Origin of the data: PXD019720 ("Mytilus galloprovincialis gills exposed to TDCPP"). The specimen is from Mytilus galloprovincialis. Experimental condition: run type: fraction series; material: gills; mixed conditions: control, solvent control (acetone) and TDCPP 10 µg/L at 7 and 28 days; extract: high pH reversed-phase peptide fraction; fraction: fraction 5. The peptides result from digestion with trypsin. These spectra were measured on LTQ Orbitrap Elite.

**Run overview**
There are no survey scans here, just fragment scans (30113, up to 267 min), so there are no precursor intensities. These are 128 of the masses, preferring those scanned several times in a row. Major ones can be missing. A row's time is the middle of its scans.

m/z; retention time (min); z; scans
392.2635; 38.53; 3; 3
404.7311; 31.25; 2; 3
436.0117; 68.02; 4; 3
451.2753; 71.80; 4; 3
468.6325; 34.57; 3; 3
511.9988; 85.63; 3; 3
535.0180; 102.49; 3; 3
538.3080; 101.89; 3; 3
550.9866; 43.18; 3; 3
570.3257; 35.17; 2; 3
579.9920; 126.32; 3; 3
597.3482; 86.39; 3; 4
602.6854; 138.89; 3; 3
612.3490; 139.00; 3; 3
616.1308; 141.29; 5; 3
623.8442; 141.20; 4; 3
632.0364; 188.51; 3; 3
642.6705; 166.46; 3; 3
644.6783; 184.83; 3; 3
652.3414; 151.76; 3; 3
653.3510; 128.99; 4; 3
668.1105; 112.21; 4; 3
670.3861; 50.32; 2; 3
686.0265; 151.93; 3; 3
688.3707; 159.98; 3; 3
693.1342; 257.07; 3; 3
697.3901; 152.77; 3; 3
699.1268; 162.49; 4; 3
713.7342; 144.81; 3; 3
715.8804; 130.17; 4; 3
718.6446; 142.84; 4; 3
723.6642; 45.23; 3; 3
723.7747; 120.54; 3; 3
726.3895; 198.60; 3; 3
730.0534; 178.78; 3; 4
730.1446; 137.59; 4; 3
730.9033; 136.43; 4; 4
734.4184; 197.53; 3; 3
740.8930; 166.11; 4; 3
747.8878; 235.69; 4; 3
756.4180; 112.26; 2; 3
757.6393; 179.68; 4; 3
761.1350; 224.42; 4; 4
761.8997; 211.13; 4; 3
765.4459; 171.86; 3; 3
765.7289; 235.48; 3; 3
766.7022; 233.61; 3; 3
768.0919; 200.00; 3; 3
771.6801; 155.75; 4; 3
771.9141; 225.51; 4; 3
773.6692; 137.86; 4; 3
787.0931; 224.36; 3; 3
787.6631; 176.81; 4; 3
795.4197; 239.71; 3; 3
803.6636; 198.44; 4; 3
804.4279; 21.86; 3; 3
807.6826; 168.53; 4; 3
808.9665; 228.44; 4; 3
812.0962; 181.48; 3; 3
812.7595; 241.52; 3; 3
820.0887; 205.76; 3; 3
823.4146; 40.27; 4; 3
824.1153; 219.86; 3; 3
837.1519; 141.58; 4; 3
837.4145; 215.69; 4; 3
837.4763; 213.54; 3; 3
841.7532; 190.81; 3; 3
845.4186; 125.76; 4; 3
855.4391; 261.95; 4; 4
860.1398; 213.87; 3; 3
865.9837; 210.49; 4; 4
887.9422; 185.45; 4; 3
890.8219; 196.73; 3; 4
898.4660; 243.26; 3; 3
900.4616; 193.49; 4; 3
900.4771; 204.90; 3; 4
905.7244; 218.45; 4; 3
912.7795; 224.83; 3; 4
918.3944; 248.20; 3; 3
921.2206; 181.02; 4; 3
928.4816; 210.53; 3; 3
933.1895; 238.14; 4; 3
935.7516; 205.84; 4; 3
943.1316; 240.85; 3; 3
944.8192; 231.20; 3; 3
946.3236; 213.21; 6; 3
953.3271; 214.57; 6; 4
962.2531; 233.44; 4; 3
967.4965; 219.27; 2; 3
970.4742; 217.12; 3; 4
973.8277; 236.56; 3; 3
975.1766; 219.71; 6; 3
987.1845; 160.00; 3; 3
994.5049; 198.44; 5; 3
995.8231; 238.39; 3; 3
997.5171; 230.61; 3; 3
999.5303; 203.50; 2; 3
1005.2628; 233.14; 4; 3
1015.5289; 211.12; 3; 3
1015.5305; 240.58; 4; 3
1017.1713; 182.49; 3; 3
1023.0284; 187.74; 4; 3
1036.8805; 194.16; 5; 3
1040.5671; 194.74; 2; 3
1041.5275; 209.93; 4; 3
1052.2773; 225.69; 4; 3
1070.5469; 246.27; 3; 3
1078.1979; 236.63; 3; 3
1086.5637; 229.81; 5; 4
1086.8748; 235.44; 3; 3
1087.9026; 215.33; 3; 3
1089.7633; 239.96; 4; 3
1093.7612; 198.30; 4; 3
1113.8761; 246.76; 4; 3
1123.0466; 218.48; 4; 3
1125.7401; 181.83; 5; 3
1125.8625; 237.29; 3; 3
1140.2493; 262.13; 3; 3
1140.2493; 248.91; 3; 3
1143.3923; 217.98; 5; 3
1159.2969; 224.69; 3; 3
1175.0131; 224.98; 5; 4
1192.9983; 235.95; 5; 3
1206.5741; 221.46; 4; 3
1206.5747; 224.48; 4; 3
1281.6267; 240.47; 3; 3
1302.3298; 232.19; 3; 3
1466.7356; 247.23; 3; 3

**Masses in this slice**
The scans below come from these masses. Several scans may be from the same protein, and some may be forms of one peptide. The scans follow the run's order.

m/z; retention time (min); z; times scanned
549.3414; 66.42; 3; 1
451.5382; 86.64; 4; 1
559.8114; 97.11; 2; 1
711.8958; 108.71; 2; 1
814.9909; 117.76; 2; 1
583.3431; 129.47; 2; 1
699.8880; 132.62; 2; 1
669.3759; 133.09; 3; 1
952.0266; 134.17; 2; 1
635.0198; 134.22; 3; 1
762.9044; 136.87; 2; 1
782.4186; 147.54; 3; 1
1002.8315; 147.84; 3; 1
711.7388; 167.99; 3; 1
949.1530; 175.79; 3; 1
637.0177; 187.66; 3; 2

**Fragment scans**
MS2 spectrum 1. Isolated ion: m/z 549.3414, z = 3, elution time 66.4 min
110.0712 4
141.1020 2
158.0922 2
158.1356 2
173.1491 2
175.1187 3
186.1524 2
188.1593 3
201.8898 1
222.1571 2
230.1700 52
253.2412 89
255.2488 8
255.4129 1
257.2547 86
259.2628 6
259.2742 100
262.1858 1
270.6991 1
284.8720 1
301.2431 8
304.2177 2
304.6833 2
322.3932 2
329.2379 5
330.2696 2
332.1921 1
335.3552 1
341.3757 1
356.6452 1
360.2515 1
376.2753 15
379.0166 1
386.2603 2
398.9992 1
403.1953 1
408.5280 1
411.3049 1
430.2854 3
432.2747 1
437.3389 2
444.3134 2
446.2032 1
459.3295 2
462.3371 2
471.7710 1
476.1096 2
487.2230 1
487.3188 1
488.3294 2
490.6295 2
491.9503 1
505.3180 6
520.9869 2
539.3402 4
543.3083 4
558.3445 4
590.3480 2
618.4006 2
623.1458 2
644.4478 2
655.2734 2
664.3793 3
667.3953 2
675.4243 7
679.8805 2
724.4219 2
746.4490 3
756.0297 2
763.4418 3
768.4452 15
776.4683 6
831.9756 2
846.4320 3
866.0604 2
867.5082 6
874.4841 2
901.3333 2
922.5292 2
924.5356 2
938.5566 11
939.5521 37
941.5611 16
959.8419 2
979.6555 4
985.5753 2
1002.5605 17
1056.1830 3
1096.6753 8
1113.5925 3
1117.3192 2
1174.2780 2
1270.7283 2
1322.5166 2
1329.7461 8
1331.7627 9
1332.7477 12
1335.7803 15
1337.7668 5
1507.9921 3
Interpreted peaks: y1 376.2753, y2 505.3180, y3 618.4006, y4 675.4243, y5 776.4683, y7 1002.5605, b2 644.4478, b8 1270.7283, tag ion 230.1700
Best candidate: (+229.16)-GK(+229.16)PETGIEK(+229.16) (prob. 90%)
From: Uncharacterized protein (MGAL_10B059456, A0A8B6EXX5)

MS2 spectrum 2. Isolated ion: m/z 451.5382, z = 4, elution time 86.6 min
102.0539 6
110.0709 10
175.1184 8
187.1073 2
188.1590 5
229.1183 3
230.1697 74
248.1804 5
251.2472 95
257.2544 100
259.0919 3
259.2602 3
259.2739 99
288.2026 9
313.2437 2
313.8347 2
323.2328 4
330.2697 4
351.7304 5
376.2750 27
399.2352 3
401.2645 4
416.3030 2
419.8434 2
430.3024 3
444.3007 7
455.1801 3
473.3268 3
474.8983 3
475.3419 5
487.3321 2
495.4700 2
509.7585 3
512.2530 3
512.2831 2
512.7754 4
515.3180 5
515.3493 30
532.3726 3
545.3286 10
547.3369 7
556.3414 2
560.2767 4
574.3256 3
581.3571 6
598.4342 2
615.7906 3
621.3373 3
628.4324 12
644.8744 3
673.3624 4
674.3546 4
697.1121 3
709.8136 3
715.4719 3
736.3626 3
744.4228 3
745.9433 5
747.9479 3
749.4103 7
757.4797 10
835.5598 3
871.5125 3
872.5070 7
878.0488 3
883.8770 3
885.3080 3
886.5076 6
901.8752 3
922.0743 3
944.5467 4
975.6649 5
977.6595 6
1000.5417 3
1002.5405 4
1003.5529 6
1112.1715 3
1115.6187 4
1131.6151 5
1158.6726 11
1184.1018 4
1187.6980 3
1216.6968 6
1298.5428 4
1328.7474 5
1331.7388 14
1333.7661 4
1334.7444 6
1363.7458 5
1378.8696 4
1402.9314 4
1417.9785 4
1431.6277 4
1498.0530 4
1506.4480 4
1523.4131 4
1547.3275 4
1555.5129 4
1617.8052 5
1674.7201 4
Interpreted peaks: y1 376.2750, y2 532.3726, y3++ 323.2328, y8 1216.6968, b2++ 351.7304, b3++ 401.2645, b5++ 515.3180, b6 1158.6726, y2-NH3 515.3493, y3-NH3 628.4324, y4-NH3 757.4797, y5-NH3 886.5076, immonium E 102.0539, tag ion 230.1697
Best candidate: (+229.16)-K(+229.16)DVVEEIRK(+229.16) (prob. 90%)
From: Calmodulin (MGAL_10B047774, A0A8B6HRY0)

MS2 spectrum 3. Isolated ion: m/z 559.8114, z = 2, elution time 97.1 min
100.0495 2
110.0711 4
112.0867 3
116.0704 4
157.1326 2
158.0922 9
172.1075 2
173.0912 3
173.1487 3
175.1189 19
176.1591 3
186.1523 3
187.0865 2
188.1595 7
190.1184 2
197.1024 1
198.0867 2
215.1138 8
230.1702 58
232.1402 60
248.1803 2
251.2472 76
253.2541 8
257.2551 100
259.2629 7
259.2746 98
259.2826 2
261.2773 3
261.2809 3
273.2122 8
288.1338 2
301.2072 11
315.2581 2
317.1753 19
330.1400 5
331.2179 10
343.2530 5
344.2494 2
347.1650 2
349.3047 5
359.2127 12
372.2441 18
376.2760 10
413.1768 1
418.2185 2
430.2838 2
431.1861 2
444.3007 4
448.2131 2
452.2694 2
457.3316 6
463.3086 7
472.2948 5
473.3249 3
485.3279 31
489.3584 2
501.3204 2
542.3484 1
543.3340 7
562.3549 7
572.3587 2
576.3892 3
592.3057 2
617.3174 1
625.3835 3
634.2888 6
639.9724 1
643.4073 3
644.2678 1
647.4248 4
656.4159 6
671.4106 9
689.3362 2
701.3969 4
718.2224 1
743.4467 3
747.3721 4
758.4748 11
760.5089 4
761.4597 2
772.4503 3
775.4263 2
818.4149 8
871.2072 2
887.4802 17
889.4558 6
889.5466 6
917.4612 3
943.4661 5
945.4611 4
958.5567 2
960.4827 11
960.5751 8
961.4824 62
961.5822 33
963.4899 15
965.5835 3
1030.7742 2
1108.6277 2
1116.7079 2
Interpreted peaks: y1 175.1189, y2 232.1402, y3 347.1650, y4 448.2131, y5 634.2888, y6 747.3721, y7 818.4149, b1 301.2072, b2 372.2441, b3 485.3279, b4 671.4106, b5 772.4503, b6 887.4802, y1-NH3 158.0922, y2-NH3 215.1138, y3-NH3 330.1400, y4-NH3 431.1861, a1 273.2122, a2 344.2494, a3 457.3316, a4 643.4073, immonium R-NH3 112.0867, tag ion 230.1702
Best candidate: (+229.16)-AALWTDGR (prob. 99%)
From: Xaa-Pro aminopeptidase (MGAL_10B073646, A0A8B6FBV0)

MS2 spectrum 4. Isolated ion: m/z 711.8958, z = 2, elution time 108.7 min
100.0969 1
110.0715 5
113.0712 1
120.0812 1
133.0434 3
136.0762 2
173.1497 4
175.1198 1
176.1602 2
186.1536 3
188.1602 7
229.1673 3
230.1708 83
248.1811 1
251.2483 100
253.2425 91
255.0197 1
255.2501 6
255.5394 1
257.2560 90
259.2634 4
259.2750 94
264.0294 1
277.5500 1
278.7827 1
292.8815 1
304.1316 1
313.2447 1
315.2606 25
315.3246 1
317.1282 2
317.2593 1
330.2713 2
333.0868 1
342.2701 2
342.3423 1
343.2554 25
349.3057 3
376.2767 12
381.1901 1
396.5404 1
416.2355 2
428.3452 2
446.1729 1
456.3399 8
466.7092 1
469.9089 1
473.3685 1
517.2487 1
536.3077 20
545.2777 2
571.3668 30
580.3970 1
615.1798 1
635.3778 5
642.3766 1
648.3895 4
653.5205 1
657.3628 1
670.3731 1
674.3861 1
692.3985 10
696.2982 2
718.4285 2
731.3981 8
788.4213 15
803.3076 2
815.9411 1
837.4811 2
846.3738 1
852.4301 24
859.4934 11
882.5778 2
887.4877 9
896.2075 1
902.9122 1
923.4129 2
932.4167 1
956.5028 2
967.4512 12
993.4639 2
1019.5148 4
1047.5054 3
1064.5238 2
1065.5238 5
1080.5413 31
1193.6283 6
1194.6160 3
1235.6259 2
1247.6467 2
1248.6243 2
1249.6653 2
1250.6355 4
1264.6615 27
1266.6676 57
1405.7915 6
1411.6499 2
Interpreted peaks: y1 376.2767, y2 536.3077, y3 635.3778, y4 692.3985, y5 852.4301, y6 967.4512, y7 1080.5413, b1 343.2554, b2 456.3399, b3 571.3668, b4 731.3981, b5 788.4213, b6 887.4877, y4-H2O 674.3861, a1 315.2606, a2 428.3452, a6 859.4934, C(+57.02)GV internal 317.1282, DC(+57.02)G internal 333.0868, LDC(+57.02)G internal 446.1729, immonium C(cam) 133.0434, tag ion 230.1708
Best candidate: (+229.16)-ILDC(+57.02)GVC(+57.02)K(+229.16) (prob. 99%)
From: Peptidyl-prolyl cis-trans isomerase-like 6 (MGAL_10B087508, A0A8B6E5K7)

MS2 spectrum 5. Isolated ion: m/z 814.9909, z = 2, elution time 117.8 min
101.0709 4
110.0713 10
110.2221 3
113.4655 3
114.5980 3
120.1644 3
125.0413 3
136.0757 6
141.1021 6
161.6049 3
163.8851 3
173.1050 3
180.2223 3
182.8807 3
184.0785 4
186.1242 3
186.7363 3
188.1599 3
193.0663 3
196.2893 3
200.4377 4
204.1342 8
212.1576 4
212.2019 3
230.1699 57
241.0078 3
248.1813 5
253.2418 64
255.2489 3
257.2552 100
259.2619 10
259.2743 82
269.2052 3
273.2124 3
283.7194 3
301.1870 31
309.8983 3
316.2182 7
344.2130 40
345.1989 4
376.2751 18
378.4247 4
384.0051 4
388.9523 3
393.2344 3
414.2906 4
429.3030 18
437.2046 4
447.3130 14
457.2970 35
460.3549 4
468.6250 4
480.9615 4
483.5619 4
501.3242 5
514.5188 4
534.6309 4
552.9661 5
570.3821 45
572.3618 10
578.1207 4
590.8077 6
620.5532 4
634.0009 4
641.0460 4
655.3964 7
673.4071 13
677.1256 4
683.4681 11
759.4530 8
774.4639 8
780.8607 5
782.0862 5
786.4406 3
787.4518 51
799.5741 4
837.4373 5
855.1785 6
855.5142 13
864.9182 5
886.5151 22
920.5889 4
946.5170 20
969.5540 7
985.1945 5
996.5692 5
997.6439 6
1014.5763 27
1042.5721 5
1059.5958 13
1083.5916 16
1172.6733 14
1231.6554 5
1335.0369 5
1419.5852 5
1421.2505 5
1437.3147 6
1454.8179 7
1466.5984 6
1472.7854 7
Interpreted peaks: y1 376.2751, y2 447.3130, y5 774.4639, y7 946.5170, y8 1059.5958, y9 1172.6733, b1 344.2130, b2 457.2970, b3 570.3821, b4 683.4681, b6 855.5142, b7 969.5540, b8 1083.5916, y8-NH3 1042.5721, a1 316.2182, a2 429.3030, tag ion 230.1699
Best candidate: (+229.16)-NILIGDNNVAK(+229.16) (prob. 99%)
From: Protein kinase domain-containing protein (MGAL_10B046898, A0A8B6HK49)

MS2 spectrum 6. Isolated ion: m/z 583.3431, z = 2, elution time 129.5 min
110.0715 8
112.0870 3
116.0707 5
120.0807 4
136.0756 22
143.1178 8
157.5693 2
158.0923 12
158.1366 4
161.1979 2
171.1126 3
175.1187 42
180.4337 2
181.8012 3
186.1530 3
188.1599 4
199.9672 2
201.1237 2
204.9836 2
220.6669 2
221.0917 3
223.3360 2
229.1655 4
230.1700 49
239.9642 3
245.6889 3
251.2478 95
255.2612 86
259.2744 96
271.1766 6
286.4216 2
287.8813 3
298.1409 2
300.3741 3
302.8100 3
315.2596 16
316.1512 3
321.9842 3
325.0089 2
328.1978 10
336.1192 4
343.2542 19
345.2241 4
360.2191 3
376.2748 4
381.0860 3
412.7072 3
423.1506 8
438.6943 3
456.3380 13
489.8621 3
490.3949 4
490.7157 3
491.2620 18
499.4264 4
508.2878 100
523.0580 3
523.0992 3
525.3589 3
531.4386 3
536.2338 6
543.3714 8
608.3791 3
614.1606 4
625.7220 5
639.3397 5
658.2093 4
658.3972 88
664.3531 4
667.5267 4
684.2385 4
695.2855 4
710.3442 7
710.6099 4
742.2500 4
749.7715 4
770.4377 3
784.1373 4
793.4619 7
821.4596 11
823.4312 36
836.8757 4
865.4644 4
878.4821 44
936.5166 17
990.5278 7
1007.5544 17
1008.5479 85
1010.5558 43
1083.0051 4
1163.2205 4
Interpreted peaks: y1 175.1187, y3 345.2241, y4 508.2878, y6 710.3442, y7 823.4312, b1 343.2542, b2 456.3380, b3 543.3714, b4 658.3972, b5 821.4596, b6 878.4821, y1-NH3 158.0923, y2-NH3 271.1766, y3-NH3 328.1978, y4-NH3 491.2620, b3-H2O 525.3589, a1 315.2596, a5 793.4619, LSD-H2O internal 298.1409, LSD internal 316.1512, DYG internal 336.1192, SDYG internal 423.1506, immonium R-NH3 112.0870, immonium Y 136.0756, tag ion 230.1700
Best candidate: (+229.16)-LLSDYGIR (prob. 99%)
From: Uncharacterized protein (MGAL_10B059456, A0A8B6EXX5)

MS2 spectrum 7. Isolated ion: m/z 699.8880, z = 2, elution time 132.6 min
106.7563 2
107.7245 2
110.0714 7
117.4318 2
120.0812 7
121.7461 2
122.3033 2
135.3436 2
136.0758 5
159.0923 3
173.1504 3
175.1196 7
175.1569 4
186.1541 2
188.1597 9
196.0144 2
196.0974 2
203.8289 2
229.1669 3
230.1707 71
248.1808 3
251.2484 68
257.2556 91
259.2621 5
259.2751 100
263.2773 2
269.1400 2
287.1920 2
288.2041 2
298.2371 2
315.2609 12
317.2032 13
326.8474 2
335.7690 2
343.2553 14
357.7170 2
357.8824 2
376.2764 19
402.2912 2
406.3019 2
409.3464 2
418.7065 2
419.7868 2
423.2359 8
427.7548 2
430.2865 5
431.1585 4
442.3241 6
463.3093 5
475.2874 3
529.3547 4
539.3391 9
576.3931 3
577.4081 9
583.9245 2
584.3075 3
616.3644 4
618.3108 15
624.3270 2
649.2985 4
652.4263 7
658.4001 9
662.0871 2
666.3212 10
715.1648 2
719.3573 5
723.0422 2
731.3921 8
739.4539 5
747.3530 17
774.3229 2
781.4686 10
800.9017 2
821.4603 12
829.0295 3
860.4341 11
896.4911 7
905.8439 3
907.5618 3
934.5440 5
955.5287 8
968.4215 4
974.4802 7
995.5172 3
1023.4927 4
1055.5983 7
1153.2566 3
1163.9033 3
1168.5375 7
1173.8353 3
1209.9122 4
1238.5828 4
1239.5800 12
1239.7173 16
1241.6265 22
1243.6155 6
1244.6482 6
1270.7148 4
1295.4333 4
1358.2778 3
Interpreted peaks: y1 376.2764, y2 539.3391, y3 652.4263, y4 781.4686, y5 896.4911, b1 317.2032, b3 618.3108, b4 747.3530, b5 860.4341, b6 1023.4927, a2 475.2874, a4 719.3573, immonium Y 136.0758, immonium W 159.0923, tag ion 230.1707
Best candidate: (+229.16)-SWDELYK(+229.16) (prob. 90%)
From: Uncharacterized protein (AM593_08289, A0A3L5TQ22)

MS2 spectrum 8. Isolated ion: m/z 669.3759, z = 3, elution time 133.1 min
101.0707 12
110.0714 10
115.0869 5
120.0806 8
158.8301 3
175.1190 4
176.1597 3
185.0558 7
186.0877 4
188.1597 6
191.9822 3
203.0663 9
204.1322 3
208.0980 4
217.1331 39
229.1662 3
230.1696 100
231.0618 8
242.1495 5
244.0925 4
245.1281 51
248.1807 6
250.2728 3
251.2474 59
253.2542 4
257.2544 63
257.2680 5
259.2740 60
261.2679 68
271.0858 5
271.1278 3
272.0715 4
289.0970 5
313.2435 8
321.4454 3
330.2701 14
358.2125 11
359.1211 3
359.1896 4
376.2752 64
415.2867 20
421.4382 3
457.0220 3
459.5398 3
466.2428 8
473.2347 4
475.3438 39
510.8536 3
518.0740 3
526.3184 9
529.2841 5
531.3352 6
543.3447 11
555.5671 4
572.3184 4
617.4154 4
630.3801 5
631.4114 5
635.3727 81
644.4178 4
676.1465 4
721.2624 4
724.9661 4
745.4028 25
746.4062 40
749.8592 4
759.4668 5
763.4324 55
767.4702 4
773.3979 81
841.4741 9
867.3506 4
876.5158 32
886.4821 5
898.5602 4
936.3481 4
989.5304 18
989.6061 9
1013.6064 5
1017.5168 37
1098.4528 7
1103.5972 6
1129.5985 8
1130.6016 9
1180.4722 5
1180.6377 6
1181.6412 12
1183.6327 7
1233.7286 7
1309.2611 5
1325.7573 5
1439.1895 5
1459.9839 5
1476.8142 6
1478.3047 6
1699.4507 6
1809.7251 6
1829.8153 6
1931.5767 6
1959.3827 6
Interpreted peaks: y1 376.2752, y2 475.3438, y3 635.3727, y4 763.4324, y5 876.5158, y6 989.6061, y8 1233.7286, b2 231.0618, b3 359.1211, b5 773.3979, b7 1017.5168, b8 1130.6016, y4-NH3 746.4062, a2 203.0663, a5 745.4028, a7 989.5304, PFI internal 358.2125, QGK(+229.16) internal 543.3447, immonium Q 101.0707, immonium F 120.0806, tag ion 230.1696
Best candidate: DDQGK(+229.16)PFILQC(+57.02)VK(+229.16) (prob. 99%)
From: Aspartate aminotransferase (MGAL_10B071831, A0A8B6G9A0)

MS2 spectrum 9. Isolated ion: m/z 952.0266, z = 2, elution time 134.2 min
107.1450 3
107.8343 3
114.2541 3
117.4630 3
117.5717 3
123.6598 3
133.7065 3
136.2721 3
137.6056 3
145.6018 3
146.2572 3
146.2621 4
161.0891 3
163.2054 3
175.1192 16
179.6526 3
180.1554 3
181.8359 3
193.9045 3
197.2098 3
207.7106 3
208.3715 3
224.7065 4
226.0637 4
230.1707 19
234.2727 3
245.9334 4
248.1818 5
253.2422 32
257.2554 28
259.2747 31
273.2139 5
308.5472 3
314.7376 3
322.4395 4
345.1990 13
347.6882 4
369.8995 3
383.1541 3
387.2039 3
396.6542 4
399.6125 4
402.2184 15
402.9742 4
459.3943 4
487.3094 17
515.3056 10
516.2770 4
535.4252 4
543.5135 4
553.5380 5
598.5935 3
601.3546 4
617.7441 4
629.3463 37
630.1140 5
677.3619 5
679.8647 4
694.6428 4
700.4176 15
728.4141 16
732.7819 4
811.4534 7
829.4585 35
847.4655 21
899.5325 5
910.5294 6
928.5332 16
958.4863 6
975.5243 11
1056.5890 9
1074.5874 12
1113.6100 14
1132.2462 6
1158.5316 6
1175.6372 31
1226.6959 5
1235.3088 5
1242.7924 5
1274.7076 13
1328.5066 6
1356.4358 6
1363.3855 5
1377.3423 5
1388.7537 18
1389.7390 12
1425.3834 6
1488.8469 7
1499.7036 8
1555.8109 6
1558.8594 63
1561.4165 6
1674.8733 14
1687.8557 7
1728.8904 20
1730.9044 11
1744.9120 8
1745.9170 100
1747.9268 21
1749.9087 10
Interpreted peaks: y1 175.1192, y7 677.3619, y9 847.4655, y10 975.5243, y11 1074.5874, y12 1175.6372, y13 1274.7076, y14 1388.7537, y16 1558.8594, b1 345.1990, b2 402.2184, b3 515.3056, b4 629.3463, b5 728.4141, b6 829.4585, b7 928.5332, b8 1056.5890, b9 1113.6100, b10 1226.6959, y5-NH3 516.2770, y10-NH3 958.4863, b6-H2O 811.4534, b7-H2O 910.5294, a3 487.3094, a4 601.3546, a5 700.4176, tag ion 230.1707
Best candidate: (+229.16)-DGLNVTVQGISGTGSLR (prob. 99%)
From: Aspartate aminotransferase (MGAL_10B071831, A0A8B6G9A0)

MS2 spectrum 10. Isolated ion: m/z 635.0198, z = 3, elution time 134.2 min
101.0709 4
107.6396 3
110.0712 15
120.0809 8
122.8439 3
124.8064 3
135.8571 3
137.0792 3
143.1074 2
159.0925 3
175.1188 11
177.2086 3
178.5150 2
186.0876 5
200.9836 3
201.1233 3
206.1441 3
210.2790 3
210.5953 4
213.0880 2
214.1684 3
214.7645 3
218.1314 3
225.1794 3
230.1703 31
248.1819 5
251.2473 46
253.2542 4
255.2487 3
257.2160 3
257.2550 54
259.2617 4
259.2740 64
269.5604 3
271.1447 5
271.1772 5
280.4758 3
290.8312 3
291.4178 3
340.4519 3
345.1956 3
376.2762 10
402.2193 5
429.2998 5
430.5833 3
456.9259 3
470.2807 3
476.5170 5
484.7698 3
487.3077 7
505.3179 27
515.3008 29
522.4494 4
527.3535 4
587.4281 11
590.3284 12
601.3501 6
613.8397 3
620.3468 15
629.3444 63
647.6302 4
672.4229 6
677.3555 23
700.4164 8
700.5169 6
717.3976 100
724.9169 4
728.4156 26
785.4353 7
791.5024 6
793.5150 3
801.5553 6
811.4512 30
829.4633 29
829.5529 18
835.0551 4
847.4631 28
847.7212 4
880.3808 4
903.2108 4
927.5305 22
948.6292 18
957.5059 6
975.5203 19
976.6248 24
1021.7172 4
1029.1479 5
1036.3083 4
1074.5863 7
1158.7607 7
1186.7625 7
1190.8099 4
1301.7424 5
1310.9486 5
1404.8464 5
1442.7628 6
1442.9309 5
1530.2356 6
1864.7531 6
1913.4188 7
The same neutral mass as scan 9, in a different charge state and at about the same time. Recurring here: scan 9's b4, b5, b6, y1, y7, y9, y10 and y11.
Interpreted peaks: y1 175.1188, y6 590.3284, y7 677.3555, y9 847.4631, y10 975.5203, y11 1074.5863, b1 345.1956, b2 402.2193, b3 515.3008, b4 629.3444, b5 728.4156, b6 829.4633, y2-NH3 271.1772, y10-H2O 957.5059, b6-H2O 811.4512, a3 487.3077, a4 601.3501, a5 700.4164, immonium Q 101.0709, tag ion 230.1703
Best candidate: (+229.16)-DGLNVTVQGISGTGSLR (prob. 99%)
From: Aspartate aminotransferase (MGAL_10B071831, A0A8B6G9A0)

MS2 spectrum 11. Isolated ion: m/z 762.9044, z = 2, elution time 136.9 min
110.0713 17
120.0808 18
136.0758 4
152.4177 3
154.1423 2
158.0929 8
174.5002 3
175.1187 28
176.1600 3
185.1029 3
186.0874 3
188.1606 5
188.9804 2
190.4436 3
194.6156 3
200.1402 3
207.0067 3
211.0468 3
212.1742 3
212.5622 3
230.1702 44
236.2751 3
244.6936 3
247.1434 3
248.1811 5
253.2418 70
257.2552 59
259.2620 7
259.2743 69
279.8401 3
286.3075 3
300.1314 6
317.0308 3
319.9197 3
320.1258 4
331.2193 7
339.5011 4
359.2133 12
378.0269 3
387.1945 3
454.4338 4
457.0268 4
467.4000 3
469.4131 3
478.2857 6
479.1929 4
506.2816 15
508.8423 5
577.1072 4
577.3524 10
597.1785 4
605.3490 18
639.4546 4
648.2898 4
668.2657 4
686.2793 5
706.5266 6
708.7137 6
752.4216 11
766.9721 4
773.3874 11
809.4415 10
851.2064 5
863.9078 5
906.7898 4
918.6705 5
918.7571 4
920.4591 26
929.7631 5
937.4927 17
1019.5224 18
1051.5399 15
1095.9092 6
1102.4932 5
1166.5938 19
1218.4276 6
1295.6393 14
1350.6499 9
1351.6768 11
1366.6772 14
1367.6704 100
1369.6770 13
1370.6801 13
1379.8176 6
Interpreted peaks: y1 175.1187, y7 773.3874, y7++ 387.1945, y8 920.4591, y9 1019.5224, y10 1166.5938, b1 359.2133, b2 506.2816, b3 605.3490, b4 752.4216, b5 809.4415, b6 937.4927, b7 1051.5399, y1-NH3 158.0929, a1 331.2193, a2 478.2857, a3 577.3524, GQN internal 300.1314, immonium F 120.0808, tag ion 230.1702
Best candidate: (+229.16)-EFVFGQNLADR (prob. 99%)
From: Ran-binding protein 3 (MGAL_10B011281, A0A8B6GXA0)

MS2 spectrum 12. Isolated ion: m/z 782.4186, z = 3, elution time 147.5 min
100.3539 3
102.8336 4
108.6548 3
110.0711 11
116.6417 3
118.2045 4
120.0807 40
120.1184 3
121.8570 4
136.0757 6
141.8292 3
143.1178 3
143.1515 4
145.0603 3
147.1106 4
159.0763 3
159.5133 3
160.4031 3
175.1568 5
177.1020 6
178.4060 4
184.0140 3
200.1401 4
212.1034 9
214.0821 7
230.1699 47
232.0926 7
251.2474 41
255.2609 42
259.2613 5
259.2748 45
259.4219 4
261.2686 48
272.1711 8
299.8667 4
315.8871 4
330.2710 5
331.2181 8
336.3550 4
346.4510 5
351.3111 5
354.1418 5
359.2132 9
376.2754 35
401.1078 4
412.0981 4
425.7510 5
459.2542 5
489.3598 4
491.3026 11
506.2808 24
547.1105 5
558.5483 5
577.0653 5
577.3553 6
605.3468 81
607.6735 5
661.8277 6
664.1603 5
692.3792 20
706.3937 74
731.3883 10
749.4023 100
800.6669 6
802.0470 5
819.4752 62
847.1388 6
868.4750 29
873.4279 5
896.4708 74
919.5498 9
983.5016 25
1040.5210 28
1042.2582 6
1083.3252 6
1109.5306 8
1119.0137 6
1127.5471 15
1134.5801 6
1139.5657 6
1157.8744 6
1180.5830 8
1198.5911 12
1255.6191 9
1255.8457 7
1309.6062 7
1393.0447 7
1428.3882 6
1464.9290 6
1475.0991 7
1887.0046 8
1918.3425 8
Interpreted peaks: y1 376.2754, y2 491.3026, y4 706.3937, y5 819.4752, b1 359.2132, b2 506.2808, b3 605.3468, b4 692.3792, b5 749.4023, b6 896.4708, b7 983.5016, b8 1040.5210, b9 1127.5471, b10 1198.5911, b11 1255.6191, b5-H2O 731.3883, b10-H2O 1180.5830, a1 331.2181, a3 577.3553, a6 868.4750, SG internal 145.0603, SA internal 159.0763, SGS-H2O internal 214.0821, SGS internal 232.0926, immonium F 120.0807, tag ion 230.1699
Best candidate: (+229.16)-EFVSGFSGSAGTAVITNDK(+229.16) (prob. 99%)
From: Xaa-Pro aminopeptidase (MGAL_10B073646, A0A8B6FBV0)

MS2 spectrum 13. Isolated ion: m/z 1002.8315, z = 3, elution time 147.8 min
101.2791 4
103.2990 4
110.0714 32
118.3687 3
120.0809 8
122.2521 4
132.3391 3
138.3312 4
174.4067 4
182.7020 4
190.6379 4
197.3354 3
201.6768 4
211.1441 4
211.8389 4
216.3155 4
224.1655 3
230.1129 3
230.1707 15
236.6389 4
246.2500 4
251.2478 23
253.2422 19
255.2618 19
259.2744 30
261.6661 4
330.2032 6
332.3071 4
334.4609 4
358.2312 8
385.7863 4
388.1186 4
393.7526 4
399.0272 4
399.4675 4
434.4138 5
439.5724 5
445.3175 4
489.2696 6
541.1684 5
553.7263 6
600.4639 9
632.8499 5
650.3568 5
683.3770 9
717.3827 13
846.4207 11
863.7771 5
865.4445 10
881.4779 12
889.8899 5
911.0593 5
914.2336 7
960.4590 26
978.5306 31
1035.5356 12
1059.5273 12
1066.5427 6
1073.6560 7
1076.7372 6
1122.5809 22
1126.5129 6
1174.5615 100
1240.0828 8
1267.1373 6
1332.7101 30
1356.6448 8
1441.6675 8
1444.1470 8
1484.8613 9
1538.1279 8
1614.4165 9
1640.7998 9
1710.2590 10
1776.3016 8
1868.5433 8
Interpreted peaks: y3 683.3770, y5 881.4779, y6 978.5306, y7 1035.5356, y8 1122.5809, y10 1332.7101, b1 358.2312, b2 489.2696, b4 717.3827, b5 846.4207, b6 960.4590, b7 1059.5273, b8 1174.5615, PI internal 211.1441, immonium H 110.0714, immonium F 120.0809, tag ion 230.1707
Best candidate: (+229.16)-QMLDENVDHEYAPISGPPTFC(+57.02)K(+229.16) (prob. 99%)
From: Aspartate aminotransferase (MGAL_10B071831, A0A8B6G9A0)

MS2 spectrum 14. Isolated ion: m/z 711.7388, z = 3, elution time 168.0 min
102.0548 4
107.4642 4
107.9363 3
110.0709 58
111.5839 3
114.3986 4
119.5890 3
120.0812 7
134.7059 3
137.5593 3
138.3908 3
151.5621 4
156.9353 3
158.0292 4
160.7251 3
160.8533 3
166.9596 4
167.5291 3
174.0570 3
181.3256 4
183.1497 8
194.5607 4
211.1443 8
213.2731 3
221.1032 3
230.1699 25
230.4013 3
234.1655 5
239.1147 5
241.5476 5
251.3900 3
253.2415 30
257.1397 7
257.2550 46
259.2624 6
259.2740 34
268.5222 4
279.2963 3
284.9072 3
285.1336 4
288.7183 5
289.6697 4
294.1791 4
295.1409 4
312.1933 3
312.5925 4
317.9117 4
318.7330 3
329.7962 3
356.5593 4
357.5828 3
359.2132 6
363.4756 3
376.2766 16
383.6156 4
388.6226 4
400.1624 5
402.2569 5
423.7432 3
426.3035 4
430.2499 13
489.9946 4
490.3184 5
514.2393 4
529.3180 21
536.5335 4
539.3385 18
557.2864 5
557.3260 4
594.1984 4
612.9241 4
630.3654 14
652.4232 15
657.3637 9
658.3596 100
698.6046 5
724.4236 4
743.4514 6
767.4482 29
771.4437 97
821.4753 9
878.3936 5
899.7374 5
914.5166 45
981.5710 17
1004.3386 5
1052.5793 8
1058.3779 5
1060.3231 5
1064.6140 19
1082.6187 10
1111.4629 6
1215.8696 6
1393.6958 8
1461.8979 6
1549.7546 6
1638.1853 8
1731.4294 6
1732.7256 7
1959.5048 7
Interpreted peaks: y1 376.2766, y2 539.3385, y3 652.4232, y4 767.4482, y5 914.5166, b1 359.2132, b2 430.2499, b3 529.3180, b4 658.3596, b5 771.4437, b8 1082.6187, b8-H2O 1064.6140, a2 402.2569, a4 630.3654, a5 743.4514, LP-CO internal 183.1497, LP internal 211.1443, TH-H2O internal 221.1032, TH internal 239.1147, HF-CO internal 257.1397, HF internal 285.1336, PLT-H2O internal 294.1791, PLT internal 312.1933, HFD internal 400.1624, immonium E 102.0548, immonium H 110.0709, immonium F 120.0812, tag ion 230.1699
Best candidate: (+229.16)-EAVELPLTHFDLYK(+229.16) (prob. 99%)
From: 26S proteasome regulatory subunit 6B (MGAL_10B004106, A0A8B6BZU0)

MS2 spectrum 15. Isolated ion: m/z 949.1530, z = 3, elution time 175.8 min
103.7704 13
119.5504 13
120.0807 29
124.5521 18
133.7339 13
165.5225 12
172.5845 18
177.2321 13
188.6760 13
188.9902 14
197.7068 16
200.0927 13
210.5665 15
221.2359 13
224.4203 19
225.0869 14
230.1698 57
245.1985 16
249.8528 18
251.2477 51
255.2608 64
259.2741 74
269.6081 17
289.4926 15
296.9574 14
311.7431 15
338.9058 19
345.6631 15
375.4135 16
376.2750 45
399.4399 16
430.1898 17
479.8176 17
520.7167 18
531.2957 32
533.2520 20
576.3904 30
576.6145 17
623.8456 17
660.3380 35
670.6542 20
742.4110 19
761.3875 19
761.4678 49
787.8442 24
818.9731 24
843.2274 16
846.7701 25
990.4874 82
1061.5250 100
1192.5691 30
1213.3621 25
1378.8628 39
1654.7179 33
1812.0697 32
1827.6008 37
Interpreted peaks: y1 376.2750, y3 576.3904, y5 761.4678, b3 531.2957, b4 660.3380, b5 761.3875, b7 990.4874, b8 1061.5250, b9 1192.5691, y9-NH3++ 623.8456, immonium F 120.0807, tag ion 230.1698
Best candidate: (+229.16)-SVDETTQAMAFDGINFQGQSLK(+229.16) (prob. 90%)
From: Splicing factor U2AF subunit (MGAL_10B034393, A0A8B6BYF1)

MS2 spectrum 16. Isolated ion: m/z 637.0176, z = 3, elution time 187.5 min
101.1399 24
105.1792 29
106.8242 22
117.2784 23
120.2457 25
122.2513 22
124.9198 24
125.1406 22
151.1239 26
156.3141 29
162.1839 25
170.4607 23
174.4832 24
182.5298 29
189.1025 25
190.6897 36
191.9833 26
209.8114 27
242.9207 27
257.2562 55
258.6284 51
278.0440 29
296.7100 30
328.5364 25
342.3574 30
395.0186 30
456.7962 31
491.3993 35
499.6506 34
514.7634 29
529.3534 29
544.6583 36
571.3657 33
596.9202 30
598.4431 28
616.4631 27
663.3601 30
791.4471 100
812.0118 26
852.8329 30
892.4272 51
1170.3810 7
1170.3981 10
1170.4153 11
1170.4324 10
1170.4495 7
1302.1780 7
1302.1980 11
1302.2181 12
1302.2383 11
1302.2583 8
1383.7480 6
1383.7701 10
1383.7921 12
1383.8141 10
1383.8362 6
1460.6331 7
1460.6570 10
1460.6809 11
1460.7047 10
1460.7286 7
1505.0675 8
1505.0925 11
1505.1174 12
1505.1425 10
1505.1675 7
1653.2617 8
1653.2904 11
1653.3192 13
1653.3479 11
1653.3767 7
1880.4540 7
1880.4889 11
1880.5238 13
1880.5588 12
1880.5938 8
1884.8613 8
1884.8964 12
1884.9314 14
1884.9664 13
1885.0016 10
Interpreted peaks: y5 663.3601, y7 892.4272, b3 571.3657, b5 791.4471
Best candidate: (+229.16)-LEVYGLINDVNFQR (prob. 90%)
From: Peptidyl-prolyl cis-trans isomerase-like 6 (MGAL_10B087508, A0A8B6E5K7)

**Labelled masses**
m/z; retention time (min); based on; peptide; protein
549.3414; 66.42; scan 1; (+229.16)-GK(+229.16)PETGIEK(+229.16); Uncharacterized protein (A0A8B6EXX5)
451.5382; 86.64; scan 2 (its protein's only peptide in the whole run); (+229.16)-K(+229.16)DVVEEIRK(+229.16); Calmodulin (A0A8B6HRY0) (rests on one peptide)
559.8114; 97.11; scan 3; (+229.16)-AALWTDGR; Xaa-Pro aminopeptidase (A0A8B6FBV0)
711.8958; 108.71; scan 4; (+229.16)-ILDC(+57.02)GVC(+57.02)K(+229.16); Peptidyl-prolyl cis-trans isomerase-like 6 (A0A8B6E5K7)
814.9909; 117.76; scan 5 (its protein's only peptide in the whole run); (+229.16)-NILIGDNNVAK(+229.16); Protein kinase domain-containing protein (A0A8B6HK49) (rests on one peptide)
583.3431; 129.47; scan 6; (+229.16)-LLSDYGIR; Uncharacterized protein (A0A8B6EXX5)
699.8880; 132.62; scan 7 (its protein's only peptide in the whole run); (+229.16)-SWDELYK(+229.16); Uncharacterized protein (A0A3L5TQ22) (rests on one peptide)
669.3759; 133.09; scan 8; DDQGK(+229.16)PFILQC(+57.02)VK(+229.16); Aspartate aminotransferase (A0A8B6G9A0)
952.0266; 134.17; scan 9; (+229.16)-DGLNVTVQGISGTGSLR; Aspartate aminotransferase (A0A8B6G9A0)
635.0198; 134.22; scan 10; (+229.16)-DGLNVTVQGISGTGSLR; Aspartate aminotransferase (A0A8B6G9A0)
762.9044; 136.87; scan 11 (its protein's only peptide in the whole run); (+229.16)-EFVFGQNLADR; Ran-binding protein 3 (A0A8B6GXA0) (rests on one peptide)
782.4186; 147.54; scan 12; (+229.16)-EFVSGFSGSAGTAVITNDK(+229.16); Xaa-Pro aminopeptidase (A0A8B6FBV0)
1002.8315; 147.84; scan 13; (+229.16)-QMLDENVDHEYAPISGPPTFC(+57.02)K(+229.16); Aspartate aminotransferase (A0A8B6G9A0)
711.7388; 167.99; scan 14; (+229.16)-EAVELPLTHFDLYK(+229.16); 26S proteasome regulatory subunit 6B (A0A8B6BZU0)
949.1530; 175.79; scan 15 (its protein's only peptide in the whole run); (+229.16)-SVDETTQAMAFDGINFQGQSLK(+229.16); Splicing factor U2AF subunit (A0A8B6BYF1) (rests on one peptide)
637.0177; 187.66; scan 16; (+229.16)-LEVYGLINDVNFQR; Peptidyl-prolyl cis-trans isomerase-like 6 (A0A8B6E5K7)

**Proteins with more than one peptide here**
- Scans 1 and 6: 2 peptides of Uncharacterized protein (MGAL_10B059456, A0A8B6EXX5). These scans cover residues 750-757 and 1327-1335 of its 1461 residues.
- Scans 3 and 12: 2 peptides of Xaa-Pro aminopeptidase (MGAL_10B073646, A0A8B6FBV0). These scans cover residues 12-38 of its 578 residues.
- Scans 4 and 16: 2 peptides of Peptidyl-prolyl cis-trans isomerase-like 6 (MGAL_10B087508, A0A8B6E5K7). These scans cover residues 9-22 and 296-303 of its 306 residues.
- Scans 8, 9, 10 and 13: 3 peptides of Aspartate aminotransferase (MGAL_10B071831, A0A8B6G9A0). These scans cover residues 67-79, 84-105 and 121-137 of its 428 residues.